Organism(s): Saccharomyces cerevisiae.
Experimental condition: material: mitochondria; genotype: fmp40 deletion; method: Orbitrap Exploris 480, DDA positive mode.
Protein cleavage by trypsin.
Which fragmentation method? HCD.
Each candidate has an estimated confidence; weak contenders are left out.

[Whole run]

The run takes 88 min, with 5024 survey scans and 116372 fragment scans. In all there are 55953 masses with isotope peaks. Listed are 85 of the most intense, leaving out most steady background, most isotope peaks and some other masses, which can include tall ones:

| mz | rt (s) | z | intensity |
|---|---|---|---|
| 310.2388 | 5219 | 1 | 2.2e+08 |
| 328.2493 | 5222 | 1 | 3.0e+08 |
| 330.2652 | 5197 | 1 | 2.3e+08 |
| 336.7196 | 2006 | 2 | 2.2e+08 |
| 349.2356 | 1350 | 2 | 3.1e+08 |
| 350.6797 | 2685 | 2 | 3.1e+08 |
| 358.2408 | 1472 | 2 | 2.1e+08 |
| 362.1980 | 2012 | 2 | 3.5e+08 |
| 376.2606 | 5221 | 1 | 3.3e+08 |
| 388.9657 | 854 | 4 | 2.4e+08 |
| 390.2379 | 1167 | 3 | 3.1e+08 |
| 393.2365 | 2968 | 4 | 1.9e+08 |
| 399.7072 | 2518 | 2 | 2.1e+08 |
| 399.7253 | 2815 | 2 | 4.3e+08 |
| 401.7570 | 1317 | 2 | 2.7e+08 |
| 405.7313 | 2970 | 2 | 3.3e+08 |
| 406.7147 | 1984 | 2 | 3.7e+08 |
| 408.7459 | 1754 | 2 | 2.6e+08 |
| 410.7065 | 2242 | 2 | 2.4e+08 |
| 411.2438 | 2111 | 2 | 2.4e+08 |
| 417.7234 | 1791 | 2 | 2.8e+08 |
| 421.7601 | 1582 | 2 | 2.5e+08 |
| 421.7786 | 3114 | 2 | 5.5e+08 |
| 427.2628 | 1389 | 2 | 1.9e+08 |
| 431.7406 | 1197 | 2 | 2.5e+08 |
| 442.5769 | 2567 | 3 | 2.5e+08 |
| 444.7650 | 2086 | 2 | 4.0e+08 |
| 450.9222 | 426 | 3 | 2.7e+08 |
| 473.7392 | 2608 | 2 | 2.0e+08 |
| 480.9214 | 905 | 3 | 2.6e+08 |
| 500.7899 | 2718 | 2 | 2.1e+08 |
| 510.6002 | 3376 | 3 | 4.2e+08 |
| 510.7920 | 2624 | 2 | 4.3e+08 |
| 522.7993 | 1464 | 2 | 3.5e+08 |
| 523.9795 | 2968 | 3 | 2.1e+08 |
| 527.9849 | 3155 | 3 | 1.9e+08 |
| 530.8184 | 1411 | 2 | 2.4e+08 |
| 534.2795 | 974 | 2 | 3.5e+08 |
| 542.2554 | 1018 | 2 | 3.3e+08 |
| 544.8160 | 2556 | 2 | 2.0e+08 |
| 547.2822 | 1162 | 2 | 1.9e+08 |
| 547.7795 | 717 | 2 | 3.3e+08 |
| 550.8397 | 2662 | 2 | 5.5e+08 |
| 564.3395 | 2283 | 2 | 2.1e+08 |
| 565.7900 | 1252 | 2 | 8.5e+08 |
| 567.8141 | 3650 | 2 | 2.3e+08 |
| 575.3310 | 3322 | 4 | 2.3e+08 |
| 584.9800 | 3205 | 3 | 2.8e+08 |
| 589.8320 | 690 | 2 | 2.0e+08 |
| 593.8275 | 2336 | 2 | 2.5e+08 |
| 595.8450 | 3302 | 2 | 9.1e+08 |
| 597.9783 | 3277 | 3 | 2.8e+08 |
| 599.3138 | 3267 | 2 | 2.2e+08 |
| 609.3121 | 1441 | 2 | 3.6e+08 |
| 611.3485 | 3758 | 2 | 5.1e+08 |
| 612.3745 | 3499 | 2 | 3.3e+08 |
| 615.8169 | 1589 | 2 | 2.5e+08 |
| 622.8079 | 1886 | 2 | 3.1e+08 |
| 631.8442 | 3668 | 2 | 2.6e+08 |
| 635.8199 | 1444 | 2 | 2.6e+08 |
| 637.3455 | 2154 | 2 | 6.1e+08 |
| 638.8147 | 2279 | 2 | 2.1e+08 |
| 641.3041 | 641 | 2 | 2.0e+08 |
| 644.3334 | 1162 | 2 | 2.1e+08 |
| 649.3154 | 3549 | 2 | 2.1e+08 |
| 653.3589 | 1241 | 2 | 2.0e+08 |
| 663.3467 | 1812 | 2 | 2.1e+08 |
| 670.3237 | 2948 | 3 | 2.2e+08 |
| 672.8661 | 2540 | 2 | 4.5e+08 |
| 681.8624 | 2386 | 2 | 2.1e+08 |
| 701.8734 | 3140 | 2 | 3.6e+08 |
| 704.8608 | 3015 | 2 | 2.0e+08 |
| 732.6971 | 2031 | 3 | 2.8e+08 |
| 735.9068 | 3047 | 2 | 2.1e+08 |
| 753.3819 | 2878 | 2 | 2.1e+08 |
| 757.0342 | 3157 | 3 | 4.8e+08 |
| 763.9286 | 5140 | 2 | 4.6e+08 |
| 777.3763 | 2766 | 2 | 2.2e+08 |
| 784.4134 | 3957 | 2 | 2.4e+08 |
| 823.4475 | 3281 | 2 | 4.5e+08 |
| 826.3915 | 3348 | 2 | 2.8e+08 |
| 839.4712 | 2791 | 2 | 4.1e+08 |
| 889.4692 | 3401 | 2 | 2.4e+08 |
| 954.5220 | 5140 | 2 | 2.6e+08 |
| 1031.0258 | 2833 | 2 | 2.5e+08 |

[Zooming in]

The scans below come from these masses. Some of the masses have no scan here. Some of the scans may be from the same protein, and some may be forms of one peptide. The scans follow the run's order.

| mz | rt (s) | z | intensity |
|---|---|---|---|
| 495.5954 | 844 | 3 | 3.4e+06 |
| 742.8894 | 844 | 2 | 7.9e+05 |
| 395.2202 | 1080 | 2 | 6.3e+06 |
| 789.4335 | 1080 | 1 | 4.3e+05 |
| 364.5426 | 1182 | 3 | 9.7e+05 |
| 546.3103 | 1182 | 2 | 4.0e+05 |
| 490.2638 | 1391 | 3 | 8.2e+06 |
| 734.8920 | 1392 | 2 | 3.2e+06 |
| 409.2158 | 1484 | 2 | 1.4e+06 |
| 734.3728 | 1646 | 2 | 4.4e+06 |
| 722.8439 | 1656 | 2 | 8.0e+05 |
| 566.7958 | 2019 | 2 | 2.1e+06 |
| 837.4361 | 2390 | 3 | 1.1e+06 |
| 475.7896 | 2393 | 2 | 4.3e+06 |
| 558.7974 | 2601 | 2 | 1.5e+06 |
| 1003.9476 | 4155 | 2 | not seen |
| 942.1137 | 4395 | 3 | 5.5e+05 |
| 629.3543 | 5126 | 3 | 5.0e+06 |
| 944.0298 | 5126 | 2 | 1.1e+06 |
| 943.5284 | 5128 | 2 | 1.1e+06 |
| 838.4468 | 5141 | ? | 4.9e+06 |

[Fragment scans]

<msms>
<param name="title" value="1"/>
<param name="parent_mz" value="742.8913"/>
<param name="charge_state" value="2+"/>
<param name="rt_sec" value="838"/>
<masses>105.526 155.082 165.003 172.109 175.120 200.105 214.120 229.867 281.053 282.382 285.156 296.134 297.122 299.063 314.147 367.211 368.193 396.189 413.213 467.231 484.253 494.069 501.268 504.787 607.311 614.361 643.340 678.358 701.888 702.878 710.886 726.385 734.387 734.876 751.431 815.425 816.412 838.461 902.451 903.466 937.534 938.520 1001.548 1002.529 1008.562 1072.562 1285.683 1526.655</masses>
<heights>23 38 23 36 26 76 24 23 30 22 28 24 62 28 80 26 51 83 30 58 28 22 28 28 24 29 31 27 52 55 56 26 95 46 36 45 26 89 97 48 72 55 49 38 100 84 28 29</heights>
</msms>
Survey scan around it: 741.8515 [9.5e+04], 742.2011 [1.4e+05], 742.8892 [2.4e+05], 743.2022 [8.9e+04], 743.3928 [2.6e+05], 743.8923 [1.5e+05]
Ion assignments:
ion	m/z
y_1 +R	175.120
y_6	678.358
y_7 +H	815.425
y_8 +S	902.451
y_9++ +V	501.268
y_10 +A	1072.562
y_12 +NV	1285.683
y_12++	643.340
b_2 +QA	200.105
b_3 +N	314.147
b_4 +V	413.213
b_5 +A	484.253
y_6-CH4SO	614.361
y_8-CH4SO	838.461
y_10-CH4SO	1008.562
b_3-H2O	296.134
b_3-NH3	297.122
b_4-NH3	396.189
b_5-NH3	467.231
a_2	172.109
prec-CH4SO++	710.886
prec-NH3++	734.387
int NV	214.120
int ANV	285.156
Top hit: QANVAVSHAM[+15.9949]LATR (prob. 99%)

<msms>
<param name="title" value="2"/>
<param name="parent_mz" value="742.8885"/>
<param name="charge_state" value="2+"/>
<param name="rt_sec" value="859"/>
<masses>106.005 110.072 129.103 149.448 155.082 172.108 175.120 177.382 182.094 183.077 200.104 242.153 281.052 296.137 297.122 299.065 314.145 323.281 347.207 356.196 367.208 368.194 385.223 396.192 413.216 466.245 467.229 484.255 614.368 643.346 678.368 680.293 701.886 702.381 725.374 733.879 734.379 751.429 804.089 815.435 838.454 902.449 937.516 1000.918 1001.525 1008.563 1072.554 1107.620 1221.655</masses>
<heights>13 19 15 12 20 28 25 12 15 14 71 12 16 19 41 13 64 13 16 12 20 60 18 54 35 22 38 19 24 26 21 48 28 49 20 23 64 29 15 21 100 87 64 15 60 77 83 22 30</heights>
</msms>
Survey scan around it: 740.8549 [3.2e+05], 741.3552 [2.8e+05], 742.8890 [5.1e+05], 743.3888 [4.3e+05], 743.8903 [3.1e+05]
The same precursor as scan 1 and at about the same time. Shared peaks include that scan's b_4, b_5, y_1, y_6, y_7, y_8, y_10 and y_12++.
Ion assignments:
ion	m/z
y_1 +R	175.120
y_3 +AT	347.207
y_6 +AM[+15.9949]L	678.368
y_7 +H	815.435
y_8 +S	902.449
y_9 +V	1001.525
y_10 +A	1072.554
y_12++ +NV	643.346
b_2 +QA	200.104
b_3 +N	314.145
b_4 +V	413.216
b_5 +A	484.255
y_6-CH4SO	614.368
y_7-CH4SO	751.429
y_8-CH4SO	838.454
y_10-CH4SO	1008.563
b_2-H2O	182.094
b_2-NH3	183.077
b_3-H2O	296.137
b_3-NH3	297.122
b_4-NH3	396.192
b_5-H2O	466.245
b_5-NH3	467.229
a_2	172.108
a_4	385.223
prec-H2O++	733.879
prec-NH3++	734.379
int ANVA	356.196
imm H	110.072
Top hit: QANVAVSHAM[+15.9949]LATR (prob. 99%)

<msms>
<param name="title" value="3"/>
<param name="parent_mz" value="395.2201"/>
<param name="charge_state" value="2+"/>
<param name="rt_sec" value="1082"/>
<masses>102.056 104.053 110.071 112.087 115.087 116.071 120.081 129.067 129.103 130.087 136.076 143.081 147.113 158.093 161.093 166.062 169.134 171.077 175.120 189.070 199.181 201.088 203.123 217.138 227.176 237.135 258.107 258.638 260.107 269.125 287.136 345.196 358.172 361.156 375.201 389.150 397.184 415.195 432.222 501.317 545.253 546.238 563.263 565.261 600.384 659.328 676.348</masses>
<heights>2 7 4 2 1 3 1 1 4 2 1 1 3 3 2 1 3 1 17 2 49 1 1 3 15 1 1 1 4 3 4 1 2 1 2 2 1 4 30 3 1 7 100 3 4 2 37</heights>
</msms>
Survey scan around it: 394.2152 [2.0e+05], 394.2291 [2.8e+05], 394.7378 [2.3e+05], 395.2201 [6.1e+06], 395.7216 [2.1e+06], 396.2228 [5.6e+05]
Ion assignments:
ion	m/z
y_1 +R	175.120
y_3 +AE	375.201
y_4 +G	432.222
y_5 +M	563.263
y_6 +L	676.348
b_2 +IL	227.176
y_1-NH3	158.093
y_2-NH3	287.136
y_3-NH3	358.172
y_4-NH3	415.195
y_5-H2O	545.253
y_5-NH3	546.238
y_6-NH3	659.328
a_2	199.181
int GA	129.067
int MG	189.070
int AE	201.088
int GAE	258.107
int MGA	260.107
int MGAE	389.150
imm E	102.056
imm M	104.053
imm R-NH3	112.087
Top hit: ILMGAER (prob. 99%)

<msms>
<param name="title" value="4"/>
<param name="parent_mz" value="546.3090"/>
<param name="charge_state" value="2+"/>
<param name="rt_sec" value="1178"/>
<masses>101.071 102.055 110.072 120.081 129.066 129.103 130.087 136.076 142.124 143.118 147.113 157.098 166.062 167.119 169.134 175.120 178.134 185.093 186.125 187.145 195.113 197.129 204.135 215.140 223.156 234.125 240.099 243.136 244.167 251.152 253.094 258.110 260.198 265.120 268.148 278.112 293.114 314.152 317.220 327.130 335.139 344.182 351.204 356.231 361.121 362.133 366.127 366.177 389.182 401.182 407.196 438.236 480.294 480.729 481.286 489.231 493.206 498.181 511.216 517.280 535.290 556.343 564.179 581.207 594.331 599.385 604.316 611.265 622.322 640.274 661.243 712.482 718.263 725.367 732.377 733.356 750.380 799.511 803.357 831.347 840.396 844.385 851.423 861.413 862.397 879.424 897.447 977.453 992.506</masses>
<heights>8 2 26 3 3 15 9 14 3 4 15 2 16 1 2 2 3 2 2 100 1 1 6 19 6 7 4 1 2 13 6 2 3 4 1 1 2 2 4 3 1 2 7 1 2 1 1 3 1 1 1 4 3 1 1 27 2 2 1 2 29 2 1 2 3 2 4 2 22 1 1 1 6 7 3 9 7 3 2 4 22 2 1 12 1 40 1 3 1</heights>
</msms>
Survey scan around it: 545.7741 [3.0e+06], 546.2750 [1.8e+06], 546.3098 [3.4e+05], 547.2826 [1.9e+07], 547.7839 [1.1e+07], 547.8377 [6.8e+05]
Ion assignments:
ion	m/z
y_1 +K	147.113
y_2 +P	244.167
y_6	599.385
y_7 +L	712.482
y_8 +S	799.511
b_2 +YE	293.114
y_1-H2O	129.103
y_1-NH3	130.087
b_3-H2O	362.133
a_2	265.120
imm E	102.055
imm Y	136.076
Top hit: YESLGGKLPK (prob. 90%)
Likely co-fragmented peptide: IHDMNYGLK, 2+, precursor 545.77. Ions: b_2 251.152, y_2 260.198, y_3 317.220, b_3 366.177, y_5 594.331, b_5 611.265, y_6 725.367, b_7 831.347, y_7 840.396, y_8 977.453

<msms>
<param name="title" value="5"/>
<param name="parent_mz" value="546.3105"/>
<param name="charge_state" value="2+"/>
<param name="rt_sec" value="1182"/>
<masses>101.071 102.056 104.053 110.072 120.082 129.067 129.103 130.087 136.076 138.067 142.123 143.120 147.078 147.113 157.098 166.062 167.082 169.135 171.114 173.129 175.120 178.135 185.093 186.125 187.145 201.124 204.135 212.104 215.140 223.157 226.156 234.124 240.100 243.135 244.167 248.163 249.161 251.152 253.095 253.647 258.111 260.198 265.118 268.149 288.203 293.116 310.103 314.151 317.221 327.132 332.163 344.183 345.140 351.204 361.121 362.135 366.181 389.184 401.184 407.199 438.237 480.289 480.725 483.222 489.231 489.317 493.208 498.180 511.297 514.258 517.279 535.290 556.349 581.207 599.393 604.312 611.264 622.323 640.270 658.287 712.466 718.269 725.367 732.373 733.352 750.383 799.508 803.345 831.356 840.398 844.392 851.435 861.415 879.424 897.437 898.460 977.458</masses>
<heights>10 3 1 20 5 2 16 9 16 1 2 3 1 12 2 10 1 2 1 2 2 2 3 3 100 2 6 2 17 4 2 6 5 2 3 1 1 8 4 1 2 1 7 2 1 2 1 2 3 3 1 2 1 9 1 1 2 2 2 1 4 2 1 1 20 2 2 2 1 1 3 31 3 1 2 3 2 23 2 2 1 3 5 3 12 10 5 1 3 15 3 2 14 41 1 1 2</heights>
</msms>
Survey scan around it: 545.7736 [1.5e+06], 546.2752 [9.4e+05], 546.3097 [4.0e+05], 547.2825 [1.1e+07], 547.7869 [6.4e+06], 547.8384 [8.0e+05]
Same precursor as scan 4 and at about the same time. Recurring here: that scan's b_2, y_1, y_2, y_6, y_7 and y_8.
Ion assignments:
ion	m/z
y_1 +K	147.113
y_2 +P	244.167
y_6	599.393
y_7 +L	712.466
y_8 +S	799.508
b_2 +YE	293.116
y_1-H2O	129.103
y_1-NH3	130.087
y_2-H2O	226.156
b_3-H2O	362.135
a_2	265.118
imm E	102.056
imm Y	136.076
Top hit: YESLGGKLPK (prob. 90%)
Likely co-fragmented peptide: IHDMNYGLK, 2+, precursor 545.77. Ions: b_2 251.152, y_2 260.198, y_3 317.221, b_3 366.181, b_5 611.264, y_6 725.367, b_7 831.356, y_7 840.398, y_8 977.458

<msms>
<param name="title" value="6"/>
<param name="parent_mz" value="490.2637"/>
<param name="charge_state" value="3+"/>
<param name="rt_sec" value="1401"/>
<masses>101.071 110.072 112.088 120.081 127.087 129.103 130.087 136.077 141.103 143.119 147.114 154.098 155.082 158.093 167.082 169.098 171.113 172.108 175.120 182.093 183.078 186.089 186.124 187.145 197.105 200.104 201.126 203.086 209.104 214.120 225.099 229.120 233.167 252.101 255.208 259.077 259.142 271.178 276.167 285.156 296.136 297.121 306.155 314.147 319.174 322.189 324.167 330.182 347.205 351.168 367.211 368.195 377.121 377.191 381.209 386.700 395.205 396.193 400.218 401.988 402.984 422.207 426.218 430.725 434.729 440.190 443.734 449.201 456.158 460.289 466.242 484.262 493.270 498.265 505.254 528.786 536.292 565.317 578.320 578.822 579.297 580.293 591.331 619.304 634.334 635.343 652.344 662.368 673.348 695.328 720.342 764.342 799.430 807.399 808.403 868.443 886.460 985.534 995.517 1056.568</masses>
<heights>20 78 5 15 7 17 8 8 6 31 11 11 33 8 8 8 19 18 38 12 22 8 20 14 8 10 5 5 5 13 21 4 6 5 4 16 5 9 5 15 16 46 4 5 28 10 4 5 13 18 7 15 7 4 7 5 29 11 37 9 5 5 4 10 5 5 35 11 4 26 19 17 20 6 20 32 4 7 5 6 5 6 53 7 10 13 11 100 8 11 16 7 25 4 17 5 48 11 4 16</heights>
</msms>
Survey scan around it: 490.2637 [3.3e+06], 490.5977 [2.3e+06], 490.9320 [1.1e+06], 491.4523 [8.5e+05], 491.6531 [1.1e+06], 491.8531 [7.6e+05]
Compared with scan 2, the neutral mass is about 15.99 Da lighter. Recurring here: scan 2's b_2, b_3, y_1 and y_3. Moved by the same mass: scan 2's y_6 to 662.368, y_7 to 799.430, y_8 to 886.460, y_9 to 985.534, y_10 to 1056.568.
Ion assignments:
ion	m/z
y_1 +R	175.120
y_2 +T	276.167
y_3 +A	347.205
y_4 +L	460.289
y_5 +M	591.331
y_6 +A	662.368
y_7 +H	799.430
y_7++	400.218
y_8 +S	886.460
y_8++	443.734
y_9 +V	985.534
y_9++	493.270
y_10 +A	1056.568
y_10++	528.786
y_11++ +V	578.320
y_12++ +N	635.343
b_2 +QA	200.104
b_3 +N	314.147
b_10++	505.254
y_1-NH3	158.093
y_2-NH3	259.142
y_3-NH3	330.182
y_8-H2O	868.443
y_8-H2O++	434.729
b_2-H2O	182.093
b_2-NH3	183.078
b_3-H2O	296.136
b_3-NH3	297.121
b_4-H2O	395.205
b_4-NH3	396.193
b_5-H2O	466.242
b_6-H2O	565.317
b_7-H2O	652.344
b_9-H2O++	430.725
a_1	101.071
a_2	172.108
prec-H2O+++	484.262
int VA-CO	143.119
int VA	171.113
int AN	186.089
int NV-CO	186.124
int SH-CO	197.105
int AM	203.086
int HA	209.104
int NV	214.120
int SH	225.099
int ANV	285.156
int VSH-H2O	306.155
int VSH	324.167
imm H	110.072
imm R-NH3	112.088
y_11++ M+1	578.822
Top hit: QANVAVSHAMLATR (prob. 99%)

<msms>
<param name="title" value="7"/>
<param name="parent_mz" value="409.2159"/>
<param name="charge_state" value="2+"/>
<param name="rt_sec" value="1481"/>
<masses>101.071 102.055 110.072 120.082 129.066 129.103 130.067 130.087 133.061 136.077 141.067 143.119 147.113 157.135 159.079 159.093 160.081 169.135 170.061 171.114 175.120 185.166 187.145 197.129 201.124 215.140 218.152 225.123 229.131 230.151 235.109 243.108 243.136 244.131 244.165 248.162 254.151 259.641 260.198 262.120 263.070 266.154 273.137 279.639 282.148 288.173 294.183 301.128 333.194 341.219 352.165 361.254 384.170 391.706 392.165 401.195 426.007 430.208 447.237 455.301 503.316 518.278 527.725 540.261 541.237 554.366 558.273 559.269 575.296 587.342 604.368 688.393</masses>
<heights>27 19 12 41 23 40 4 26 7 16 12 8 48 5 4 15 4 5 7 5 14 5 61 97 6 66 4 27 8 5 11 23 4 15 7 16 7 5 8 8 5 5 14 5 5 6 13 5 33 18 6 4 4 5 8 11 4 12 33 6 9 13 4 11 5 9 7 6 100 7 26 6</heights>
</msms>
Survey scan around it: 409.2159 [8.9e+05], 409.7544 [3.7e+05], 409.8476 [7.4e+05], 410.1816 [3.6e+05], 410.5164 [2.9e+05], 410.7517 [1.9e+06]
Ion assignments:
ion	m/z
y_1 +K	147.113
y_2 +W	333.194
y_3 +N	447.237
y_4 +A	518.278
y_4++	259.641
y_5 +G	575.296
y_6 +L	688.393
b_2 +EL	243.136
y_1-H2O	129.103
y_1-NH3	130.087
y_3-NH3	430.208
y_5-NH3	558.273
y_5-NH3++	279.639
b_2-H2O	225.123
b_3-H2O	282.148
a_1	102.055
a_2	215.140
int GAN	243.108
imm W	159.093
Top hit: ELGANWK (prob. 98%)

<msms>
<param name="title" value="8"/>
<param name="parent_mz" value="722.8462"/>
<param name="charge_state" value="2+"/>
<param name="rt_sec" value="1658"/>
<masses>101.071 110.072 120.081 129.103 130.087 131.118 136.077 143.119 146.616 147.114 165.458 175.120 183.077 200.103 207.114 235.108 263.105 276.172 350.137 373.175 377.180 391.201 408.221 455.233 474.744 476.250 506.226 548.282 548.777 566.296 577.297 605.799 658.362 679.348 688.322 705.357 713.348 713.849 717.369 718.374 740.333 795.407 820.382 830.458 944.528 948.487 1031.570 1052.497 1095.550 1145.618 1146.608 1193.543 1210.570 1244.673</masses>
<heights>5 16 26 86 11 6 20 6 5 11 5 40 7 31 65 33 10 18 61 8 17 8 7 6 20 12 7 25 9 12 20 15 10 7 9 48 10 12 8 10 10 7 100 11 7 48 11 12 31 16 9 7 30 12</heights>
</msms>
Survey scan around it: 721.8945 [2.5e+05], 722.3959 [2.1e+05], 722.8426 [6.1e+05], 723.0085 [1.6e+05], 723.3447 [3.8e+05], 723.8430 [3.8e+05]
Ion assignments:
ion	m/z
y_1 +R	175.120
y_3 +SD	377.180
y_4 +V	476.250
y_5 +T	577.297
y_6 +Q	705.357
y_7 +D	820.382
y_8 +K	948.487
y_8++	474.744
y_9 +F	1095.550
y_9++	548.282
y_10 +D	1210.570
b_2 +SF	235.108
b_3 +D	350.137
b_6 +FKD	740.333
y_10-NH3	1193.543
a_2	207.114
int FD	263.105
int FK	276.172
int DFK	391.201
int DFKD	506.226
imm Q	101.071
imm F	120.081
Top hit: SFDFKDQTVSDR (prob. 90%)

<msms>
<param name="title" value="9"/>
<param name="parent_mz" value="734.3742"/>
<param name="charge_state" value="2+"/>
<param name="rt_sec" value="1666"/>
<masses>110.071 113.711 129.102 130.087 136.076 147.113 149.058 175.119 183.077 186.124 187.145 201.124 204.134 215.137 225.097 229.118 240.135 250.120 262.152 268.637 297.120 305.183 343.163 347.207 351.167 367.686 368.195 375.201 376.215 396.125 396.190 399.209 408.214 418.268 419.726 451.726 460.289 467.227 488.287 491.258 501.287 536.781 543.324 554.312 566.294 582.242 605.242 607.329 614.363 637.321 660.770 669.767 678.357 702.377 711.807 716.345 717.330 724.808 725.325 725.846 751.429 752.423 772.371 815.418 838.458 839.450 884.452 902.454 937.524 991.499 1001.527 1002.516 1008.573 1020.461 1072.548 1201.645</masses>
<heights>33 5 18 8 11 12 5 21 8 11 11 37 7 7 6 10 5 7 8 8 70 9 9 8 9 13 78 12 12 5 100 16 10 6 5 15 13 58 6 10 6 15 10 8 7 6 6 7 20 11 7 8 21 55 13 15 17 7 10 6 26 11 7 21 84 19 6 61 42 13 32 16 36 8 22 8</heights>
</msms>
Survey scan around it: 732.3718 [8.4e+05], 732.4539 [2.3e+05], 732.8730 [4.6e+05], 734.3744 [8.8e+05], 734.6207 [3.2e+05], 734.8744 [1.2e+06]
Relative to scan 2, this peptide measures about 17.03 Da lighter. Shared peaks include that scan's y_1, y_3, y_6, y_7, y_8, y_9 and y_10. Shifted by that mass: scan 2's b_2 to 183.077, b_3 to 297.120, b_4 to 396.190, b_5 to 467.227.
Ion assignments:
ion	m/z
y_1 +R	175.119
y_3 +AT	347.207
y_4 +L	460.289
y_5 +M[+15.9949]	607.329
y_6 +A	678.357
y_7 +H	815.418
y_7++	408.214
y_8 +S	902.454
y_8++	451.726
y_9 +V	1001.527
y_10 +A	1072.548
y_10++	536.781
b_2 +[-17.0265]-QA	183.077
b_3 +N	297.120
b_4 +V	396.190
b_5 +A	467.227
b_6 +V	566.294
y_5-CH4SO	543.324
y_6-CH4SO	614.363
y_7-CH4SO++	376.215
y_7-H2O++	399.209
y_8-CH4SO	838.458
y_8-H2O	884.452
y_9-CH4SO	937.524
b_8-H2O	772.371
a_4	368.195
prec-CH4SO++	702.377
int SH	225.097
imm H	110.071
Top hit: [-17.0265]-QANVAVSHAM[+15.9949]LATR (prob. 99%)

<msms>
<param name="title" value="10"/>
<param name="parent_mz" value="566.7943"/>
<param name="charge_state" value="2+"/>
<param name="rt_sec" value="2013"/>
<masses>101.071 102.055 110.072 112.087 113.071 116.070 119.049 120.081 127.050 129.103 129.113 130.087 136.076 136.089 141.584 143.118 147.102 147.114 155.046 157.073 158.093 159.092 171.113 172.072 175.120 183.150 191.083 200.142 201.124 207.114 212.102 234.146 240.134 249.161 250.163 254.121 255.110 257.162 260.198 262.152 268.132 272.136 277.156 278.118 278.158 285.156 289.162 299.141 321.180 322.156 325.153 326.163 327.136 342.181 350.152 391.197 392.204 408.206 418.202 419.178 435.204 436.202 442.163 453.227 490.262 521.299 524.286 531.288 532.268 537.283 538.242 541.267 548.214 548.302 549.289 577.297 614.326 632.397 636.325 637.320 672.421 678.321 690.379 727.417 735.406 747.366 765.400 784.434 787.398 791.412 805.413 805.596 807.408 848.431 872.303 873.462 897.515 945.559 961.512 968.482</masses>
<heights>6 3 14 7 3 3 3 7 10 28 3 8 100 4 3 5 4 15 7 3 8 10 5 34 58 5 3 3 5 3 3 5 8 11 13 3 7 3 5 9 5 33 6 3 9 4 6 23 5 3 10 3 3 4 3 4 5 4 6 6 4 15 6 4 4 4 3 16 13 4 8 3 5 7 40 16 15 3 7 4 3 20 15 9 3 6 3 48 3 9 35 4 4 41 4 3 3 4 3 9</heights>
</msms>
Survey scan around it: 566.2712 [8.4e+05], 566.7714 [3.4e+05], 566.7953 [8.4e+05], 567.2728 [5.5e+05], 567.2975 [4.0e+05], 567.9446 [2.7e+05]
Ion assignments:
ion	m/z
y_1 +R	175.120
y_3 +NE	418.202
y_4 +L	531.288
y_5 +M[+15.9949]	678.321
y_6 +L	791.412
y_7 +G	848.431
y_8 +I	961.512
b_2 +GN	172.072
b_3 +I	285.156
b_4 +G	342.181
y_1-NH3	158.093
y_5-CH4SO	614.326
y_7-CH4SO	784.434
y_8-CH4SO	897.515
b_2-NH3	155.046
b_3-NH3	268.132
b_4-NH3	325.153
a_3	257.162
imm E	102.055
imm R-NH3	112.087
imm R	129.113
Top hit: GNIGLM[+15.9949]LNER (prob. 98%)

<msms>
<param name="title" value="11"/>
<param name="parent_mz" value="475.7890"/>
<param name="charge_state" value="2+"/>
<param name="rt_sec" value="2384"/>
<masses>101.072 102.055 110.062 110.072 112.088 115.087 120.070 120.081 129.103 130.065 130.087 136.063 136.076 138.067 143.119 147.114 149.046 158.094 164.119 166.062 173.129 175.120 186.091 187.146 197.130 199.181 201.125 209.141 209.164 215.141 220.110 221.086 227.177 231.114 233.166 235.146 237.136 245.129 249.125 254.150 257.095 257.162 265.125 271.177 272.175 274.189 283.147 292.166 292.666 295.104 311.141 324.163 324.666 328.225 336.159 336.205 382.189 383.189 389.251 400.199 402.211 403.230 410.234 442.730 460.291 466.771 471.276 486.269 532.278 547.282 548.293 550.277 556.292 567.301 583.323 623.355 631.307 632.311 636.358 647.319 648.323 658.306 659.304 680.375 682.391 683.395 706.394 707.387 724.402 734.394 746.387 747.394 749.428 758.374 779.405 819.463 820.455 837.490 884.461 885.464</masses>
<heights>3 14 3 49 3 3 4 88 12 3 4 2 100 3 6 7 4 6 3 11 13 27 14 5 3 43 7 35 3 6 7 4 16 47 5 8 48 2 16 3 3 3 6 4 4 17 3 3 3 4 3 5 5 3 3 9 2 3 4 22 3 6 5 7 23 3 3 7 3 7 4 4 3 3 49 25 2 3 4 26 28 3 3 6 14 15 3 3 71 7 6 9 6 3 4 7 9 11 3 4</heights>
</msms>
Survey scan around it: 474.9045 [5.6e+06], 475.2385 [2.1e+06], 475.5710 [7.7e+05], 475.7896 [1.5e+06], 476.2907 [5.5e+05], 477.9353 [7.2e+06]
Ion assignments:
ion	m/z
y_1 +R	175.120
y_3 +TL	389.251
y_4 +A	460.291
y_5 +Y	623.355
y_6 +T	724.402
y_7 +L	837.490
b_2 +LL	227.177
b_3 +T	328.225
y_1-NH3	158.094
y_2-NH3	271.177
y_6-H2O	706.394
y_6-NH3	707.387
y_7-NH3	820.455
b_2-H2O	209.164
a_2	199.181
int TYA	336.159
imm R-NH3	112.088
imm Y	136.076
Top hit: LLTYATLR (prob. 99%)

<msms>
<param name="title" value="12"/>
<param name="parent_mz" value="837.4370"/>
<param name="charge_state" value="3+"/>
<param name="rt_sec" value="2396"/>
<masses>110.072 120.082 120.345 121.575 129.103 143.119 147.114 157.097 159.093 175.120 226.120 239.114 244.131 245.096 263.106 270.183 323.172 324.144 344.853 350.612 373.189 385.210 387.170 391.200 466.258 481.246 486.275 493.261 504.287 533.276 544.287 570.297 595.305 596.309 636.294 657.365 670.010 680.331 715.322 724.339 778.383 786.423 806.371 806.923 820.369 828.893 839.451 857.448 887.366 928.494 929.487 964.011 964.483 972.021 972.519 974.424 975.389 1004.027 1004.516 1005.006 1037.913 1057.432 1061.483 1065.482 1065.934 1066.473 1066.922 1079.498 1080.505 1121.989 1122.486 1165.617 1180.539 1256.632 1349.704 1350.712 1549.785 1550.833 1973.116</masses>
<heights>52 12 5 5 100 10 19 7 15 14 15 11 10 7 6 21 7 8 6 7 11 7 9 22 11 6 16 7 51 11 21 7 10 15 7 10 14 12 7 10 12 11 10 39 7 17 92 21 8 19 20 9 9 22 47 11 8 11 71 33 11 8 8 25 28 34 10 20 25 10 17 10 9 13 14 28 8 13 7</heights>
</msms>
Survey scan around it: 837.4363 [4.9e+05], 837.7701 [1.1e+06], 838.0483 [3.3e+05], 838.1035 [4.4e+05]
Ion assignments:
ion	m/z
y_1 +R	175.120
y_5	544.287
y_6 +L	657.365
y_7 +E	786.423
y_8 +A	857.448
y_9 +A	928.494
y_10++ +H	533.276
y_13 +GQV	1349.704
y_15 +SI	1549.785
y_20++	1004.027
b_2 +FD	263.106
b_3 +K	391.200
b_4 +I	504.287
b_9++	481.246
y_8-H2O	839.451
y_20-CH4SO++	972.021
b_2-H2O	245.096
b_3-H2O	373.189
b_4-H2O	486.275
b_4-NH3++	244.131
int AAEL	385.210
int PM[+15.9949]AA	387.170
imm H	110.072
imm F	120.082
y_20-CH4SO++ M+1	972.519
Top hit: FDKIPM[+15.9949]AAASIGQVHAAELPSGQR (prob. 99%)

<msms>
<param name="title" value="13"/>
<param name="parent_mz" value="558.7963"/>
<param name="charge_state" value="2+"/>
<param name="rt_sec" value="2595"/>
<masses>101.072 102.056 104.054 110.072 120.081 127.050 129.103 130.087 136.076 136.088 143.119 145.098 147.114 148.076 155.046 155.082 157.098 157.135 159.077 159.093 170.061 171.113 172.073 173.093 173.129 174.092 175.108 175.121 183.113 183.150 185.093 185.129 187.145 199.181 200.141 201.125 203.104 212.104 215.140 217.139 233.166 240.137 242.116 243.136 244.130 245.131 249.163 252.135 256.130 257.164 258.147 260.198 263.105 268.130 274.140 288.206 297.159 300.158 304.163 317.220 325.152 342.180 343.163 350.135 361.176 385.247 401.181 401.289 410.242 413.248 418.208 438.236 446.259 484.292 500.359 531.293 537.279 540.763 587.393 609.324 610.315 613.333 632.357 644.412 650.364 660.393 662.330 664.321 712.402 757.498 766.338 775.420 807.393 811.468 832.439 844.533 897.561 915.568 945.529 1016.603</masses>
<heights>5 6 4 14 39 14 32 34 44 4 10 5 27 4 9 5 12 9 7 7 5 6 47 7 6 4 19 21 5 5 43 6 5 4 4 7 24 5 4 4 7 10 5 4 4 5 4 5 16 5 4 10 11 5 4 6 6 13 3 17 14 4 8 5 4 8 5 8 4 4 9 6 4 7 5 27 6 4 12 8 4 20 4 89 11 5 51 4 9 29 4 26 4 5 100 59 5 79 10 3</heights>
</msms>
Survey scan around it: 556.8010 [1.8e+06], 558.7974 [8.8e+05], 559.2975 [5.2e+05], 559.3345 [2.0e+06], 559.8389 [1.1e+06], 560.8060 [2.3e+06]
Against scan 10, the neutral mass is about 16.00 Da lighter. The peaks in common include scan 10's b_2, b_4, y_1, y_3 and y_4. Moved by the same mass: that scan's y_5 to 662.330, y_6 to 775.420, y_7 to 832.439, y_8 to 945.529.
Ion assignments:
ion	m/z
y_1 +R	175.121
y_2 +E	304.163
y_3 +N	418.208
y_4 +L	531.293
y_5 +M	662.330
y_6 +L	775.420
y_7 +G	832.439
y_8 +I	945.529
b_2 +GN	172.073
b_4 +IG	342.180
y_3-NH3	401.181
b_2-NH3	155.046
b_3-NH3	268.130
b_4-NH3	325.152
b_5-NH3	438.236
a_3	257.164
imm E	102.056
imm M	104.054
Top hit: GNIGLMLNER (prob. 99%)
Likely co-fragmented peptide: TTASLGSVIIR, 2+, precursor 559.33. Ions: b_2 203.104, b_3 274.140, y_2 288.206, b_4 361.176, y_3 401.289, y_4 500.359, y_5 587.393, y_6 644.412, y_7 757.498, y_8 844.533, y_9 915.568

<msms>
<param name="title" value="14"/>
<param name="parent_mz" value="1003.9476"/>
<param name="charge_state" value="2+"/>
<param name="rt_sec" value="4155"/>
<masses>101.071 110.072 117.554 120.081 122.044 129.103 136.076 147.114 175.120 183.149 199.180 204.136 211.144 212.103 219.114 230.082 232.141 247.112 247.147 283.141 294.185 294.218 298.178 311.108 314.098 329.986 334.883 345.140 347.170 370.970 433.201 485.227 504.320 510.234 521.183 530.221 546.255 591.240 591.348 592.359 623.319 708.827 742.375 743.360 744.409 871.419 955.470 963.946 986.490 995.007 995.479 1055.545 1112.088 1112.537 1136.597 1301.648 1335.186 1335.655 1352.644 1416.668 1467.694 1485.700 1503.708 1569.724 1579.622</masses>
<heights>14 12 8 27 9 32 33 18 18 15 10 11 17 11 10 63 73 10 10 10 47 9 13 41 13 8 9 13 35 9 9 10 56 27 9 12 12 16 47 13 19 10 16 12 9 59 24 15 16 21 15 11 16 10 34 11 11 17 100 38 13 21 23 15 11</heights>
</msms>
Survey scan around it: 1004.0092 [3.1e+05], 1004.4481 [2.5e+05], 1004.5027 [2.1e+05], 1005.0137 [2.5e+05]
Ion assignments:
ion	m/z
y_1 +R	175.120
y_2 +G	232.141
y_3 +N[+0.9840]	347.170
y_4 +Y	510.234
y_5 +L	623.319
y_8 +ANF	955.470
y_11 +PNW	1352.644
b_2 +YM[+15.9949]	311.108
int QTD	345.140
imm Q	101.071
imm F	120.081
imm Y	136.076
Top hit: YM[+15.9949]QTDPNWANFLYN[+0.9840]GR (prob. 99%)

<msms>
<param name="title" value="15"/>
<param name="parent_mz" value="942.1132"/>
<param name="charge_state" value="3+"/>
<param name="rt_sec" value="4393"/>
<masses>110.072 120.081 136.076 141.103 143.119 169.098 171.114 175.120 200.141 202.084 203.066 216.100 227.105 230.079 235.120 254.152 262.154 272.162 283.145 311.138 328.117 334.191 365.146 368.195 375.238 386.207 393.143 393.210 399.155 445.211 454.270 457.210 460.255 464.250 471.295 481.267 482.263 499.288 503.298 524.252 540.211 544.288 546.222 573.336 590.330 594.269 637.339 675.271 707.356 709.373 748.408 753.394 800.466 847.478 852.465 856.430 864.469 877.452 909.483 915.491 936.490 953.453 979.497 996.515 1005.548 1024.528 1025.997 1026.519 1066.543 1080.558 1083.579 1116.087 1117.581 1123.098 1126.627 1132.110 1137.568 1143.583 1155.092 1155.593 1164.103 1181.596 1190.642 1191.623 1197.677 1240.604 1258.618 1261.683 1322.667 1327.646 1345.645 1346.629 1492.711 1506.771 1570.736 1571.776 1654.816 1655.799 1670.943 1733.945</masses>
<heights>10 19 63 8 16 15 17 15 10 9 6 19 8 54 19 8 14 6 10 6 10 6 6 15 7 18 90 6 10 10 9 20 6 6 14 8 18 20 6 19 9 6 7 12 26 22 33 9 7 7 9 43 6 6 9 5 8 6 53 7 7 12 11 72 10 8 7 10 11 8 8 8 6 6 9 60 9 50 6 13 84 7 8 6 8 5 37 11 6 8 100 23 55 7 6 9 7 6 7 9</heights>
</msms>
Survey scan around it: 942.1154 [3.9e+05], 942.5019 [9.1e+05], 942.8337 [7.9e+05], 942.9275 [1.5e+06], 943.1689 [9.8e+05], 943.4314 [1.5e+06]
Ion assignments:
ion	m/z
y_1 +R	175.120
y_4 +TM[+15.9949]T	524.252
y_5 +I	637.339
y_7 +NI	864.469
y_8 +D	979.497
y_9 +T	1080.558
y_10 +T	1181.596
y_13 +PEY	1570.736
y_17++	1025.997
b_3 +DDP	328.117
b_4 +A	399.155
b_5 +F	546.222
b_6 +E	675.271
y_4-CH4SO	460.255
y_7-CH4SO	800.466
y_8-CH4SO	915.491
y_11-NH3	1327.646
y_18-H2O++	1066.543
y_21-NH3++	1240.604
y_23-NH3++	1346.629
a_2	203.066
imm H	110.072
imm F	120.081
imm Y	136.076
Top hit: DDPAFEVPHVFPEYTTDNIITM[+15.9949]TR (prob. 99%)

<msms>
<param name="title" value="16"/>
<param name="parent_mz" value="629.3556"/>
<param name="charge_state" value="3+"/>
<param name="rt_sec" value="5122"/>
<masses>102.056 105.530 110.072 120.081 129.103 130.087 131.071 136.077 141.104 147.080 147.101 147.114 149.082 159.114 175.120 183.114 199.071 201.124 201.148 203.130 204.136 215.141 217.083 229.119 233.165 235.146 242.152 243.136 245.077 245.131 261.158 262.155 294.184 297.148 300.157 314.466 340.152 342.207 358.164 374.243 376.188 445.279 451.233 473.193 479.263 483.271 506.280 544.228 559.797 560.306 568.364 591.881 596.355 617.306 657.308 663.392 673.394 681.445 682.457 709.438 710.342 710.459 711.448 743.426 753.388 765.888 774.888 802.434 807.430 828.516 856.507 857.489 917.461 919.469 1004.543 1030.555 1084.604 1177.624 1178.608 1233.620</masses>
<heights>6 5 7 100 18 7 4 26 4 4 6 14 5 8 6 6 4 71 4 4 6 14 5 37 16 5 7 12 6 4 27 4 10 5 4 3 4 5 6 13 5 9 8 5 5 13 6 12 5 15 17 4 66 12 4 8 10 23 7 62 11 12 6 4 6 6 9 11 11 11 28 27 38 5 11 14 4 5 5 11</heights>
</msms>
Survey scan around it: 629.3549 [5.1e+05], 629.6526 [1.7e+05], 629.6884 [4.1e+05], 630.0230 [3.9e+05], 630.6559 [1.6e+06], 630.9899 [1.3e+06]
Ion assignments:
ion	m/z
y_1 +K	147.114
y_2 +G	204.136
y_3 +G	261.158
y_4 +I	374.243
y_5 +A	445.279
y_6 +D	560.306
y_7 +L	673.394
y_8 +E	802.434
y_9 +D	917.461
y_10 +I	1030.555
y_11 +F	1177.624
b_5	483.271
b_6 +I	596.355
b_7 +I	709.438
b_8 +F	856.507
y_1-H2O	129.103
y_1-NH3	130.087
a_6	568.364
a_7	681.445
a_8	828.516
int ID-CO	201.124
int EL-CO	215.141
int DE-CO	217.083
int ID	229.119
int AIG	242.152
int EL	243.136
int DE	245.077
int LDA	300.157
int IDE-H2O	340.152
int IDE	358.164
int FID	376.188
int DELD	473.193
imm E	102.056
imm F	120.081
Top hit: SRAPAIIFIDELDAIGGK (prob. 99%)

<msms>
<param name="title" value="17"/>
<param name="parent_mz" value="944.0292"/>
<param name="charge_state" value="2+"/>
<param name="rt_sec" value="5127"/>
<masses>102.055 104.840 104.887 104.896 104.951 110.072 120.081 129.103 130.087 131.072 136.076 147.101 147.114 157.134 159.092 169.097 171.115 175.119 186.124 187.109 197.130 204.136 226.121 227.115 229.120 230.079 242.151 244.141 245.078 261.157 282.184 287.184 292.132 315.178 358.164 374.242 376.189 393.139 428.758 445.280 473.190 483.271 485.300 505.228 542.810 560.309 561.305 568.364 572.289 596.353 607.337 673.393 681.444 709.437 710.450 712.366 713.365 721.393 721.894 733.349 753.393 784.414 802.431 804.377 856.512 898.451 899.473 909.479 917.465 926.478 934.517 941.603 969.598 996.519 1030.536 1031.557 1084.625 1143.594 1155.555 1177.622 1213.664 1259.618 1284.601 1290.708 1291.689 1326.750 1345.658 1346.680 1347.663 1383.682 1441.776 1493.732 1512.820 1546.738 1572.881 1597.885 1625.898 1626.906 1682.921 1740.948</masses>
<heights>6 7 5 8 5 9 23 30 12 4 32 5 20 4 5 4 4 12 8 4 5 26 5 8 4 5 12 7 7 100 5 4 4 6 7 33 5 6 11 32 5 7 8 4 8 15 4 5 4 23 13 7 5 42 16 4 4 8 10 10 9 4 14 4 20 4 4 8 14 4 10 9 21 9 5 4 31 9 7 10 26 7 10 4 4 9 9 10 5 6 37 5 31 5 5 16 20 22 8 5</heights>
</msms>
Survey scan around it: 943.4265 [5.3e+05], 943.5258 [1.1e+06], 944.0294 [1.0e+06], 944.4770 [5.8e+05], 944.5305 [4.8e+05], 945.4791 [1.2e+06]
Ion assignments:
ion	m/z
y_1 +K	147.114
y_2 +G	204.136
y_3 +G	261.157
y_4 +I	374.242
y_5 +A	445.280
y_6 +D	560.309
y_7 +L	673.393
y_8 +E	802.431
y_9 +D	917.465
y_10 +I	1030.536
y_11 +F	1177.622
y_12 +I	1290.708
b_2 +SR	244.141
b_3 +A	315.178
b_5 +PA	483.271
b_6 +I	596.353
b_7 +I	709.437
b_8 +F	856.512
b_9 +I	969.598
b_9++	485.300
b_10 +D	1084.625
b_10++	542.810
b_11 +E	1213.664
b_11++	607.337
b_12 +L	1326.750
b_13 +D	1441.776
b_13++	721.393
b_14 +A	1512.820
b_15 +I	1625.898
b_16 +G	1682.921
y_1-H2O	129.103
y_1-NH3	130.087
y_2-H2O	186.124
y_2-NH3	187.109
b_2-NH3	227.115
a_3	287.184
a_6	568.364
a_7	681.444
a_9	941.603
prec-H2O++	934.517
int AP	169.097
int IG	171.115
int ID	229.120
int AIG	242.151
int DE	245.078
int PAI	282.184
int IDE	358.164
int FID	376.189
int DELD	473.190
imm E	102.055
imm F	120.081
b_13++ M+1	721.894
b_15 M+1	1626.906
Top hit: SRAPAIIFIDELDAIGGK isolated at M+1 (prob. 99%)

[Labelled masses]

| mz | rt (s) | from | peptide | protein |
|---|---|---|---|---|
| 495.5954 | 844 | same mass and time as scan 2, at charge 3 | QANVAVSHAM[+15.9949]LATR | YME1 |
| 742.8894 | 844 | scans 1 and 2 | QANVAVSHAM[+15.9949]LATR | YME1 |
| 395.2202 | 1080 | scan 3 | ILMGAER | YME1 |
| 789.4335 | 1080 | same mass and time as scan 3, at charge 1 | ILMGAER | YME1 |
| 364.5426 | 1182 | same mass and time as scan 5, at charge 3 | YESLGGKLPK | YME1 |
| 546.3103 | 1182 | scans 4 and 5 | YESLGGKLPK | YME1 |
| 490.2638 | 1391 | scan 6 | QANVAVSHAMLATR | YME1 |
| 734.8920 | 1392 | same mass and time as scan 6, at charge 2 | QANVAVSHAMLATR | YME1 |
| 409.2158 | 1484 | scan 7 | ELGANWK | COQ8 |
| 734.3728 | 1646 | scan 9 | [-17.0265]-QANVAVSHAM[+15.9949]LATR | YME1 |
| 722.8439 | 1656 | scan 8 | SFDFKDQTVSDR | COQ8 |
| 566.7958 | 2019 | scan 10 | GNIGLM[+15.9949]LNER | COQ8 |
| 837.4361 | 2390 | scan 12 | FDKIPM[+15.9949]AAASIGQVHAAELPSGQR | COQ8 |
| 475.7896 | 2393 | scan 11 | LLTYATLR | COQ8 |
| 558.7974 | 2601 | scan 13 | GNIGLMLNER | COQ8 |
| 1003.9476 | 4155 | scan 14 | YM[+15.9949]QTDPNWANFLYN[+0.9840]GR | COQ8 |
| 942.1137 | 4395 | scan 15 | DDPAFEVPHVFPEYTTDNIITM[+15.9949]TR | COQ8 |
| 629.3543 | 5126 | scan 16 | SRAPAIIFIDELDAIGGK | YME1 |
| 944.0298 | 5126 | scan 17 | SRAPAIIFIDELDAIGGK isolated at M+1 | YME1 |
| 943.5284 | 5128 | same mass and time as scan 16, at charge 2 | SRAPAIIFIDELDAIGGK | YME1 |
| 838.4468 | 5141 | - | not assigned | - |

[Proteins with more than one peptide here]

- Scans 1, 2, 3, 4, 5, 6, 9, 16 and 17: 4 peptides of Mitochondrial inner membrane i-AAA protease supercomplex subunit YME1 (YME1, P32795). These scans cover residues 94-107, 306-315, 371-388 and 518-524 of its 747 residues.
- Scans 7, 8, 10, 11, 12, 13, 14 and 15: 7 peptides of Atypical kinase COQ8, mitochondrial (COQ8, P27697). These scans cover residues 177-183, 189-212, 282-305, 342-357, 383-390, 435-446 and 449-458 of its 501 residues.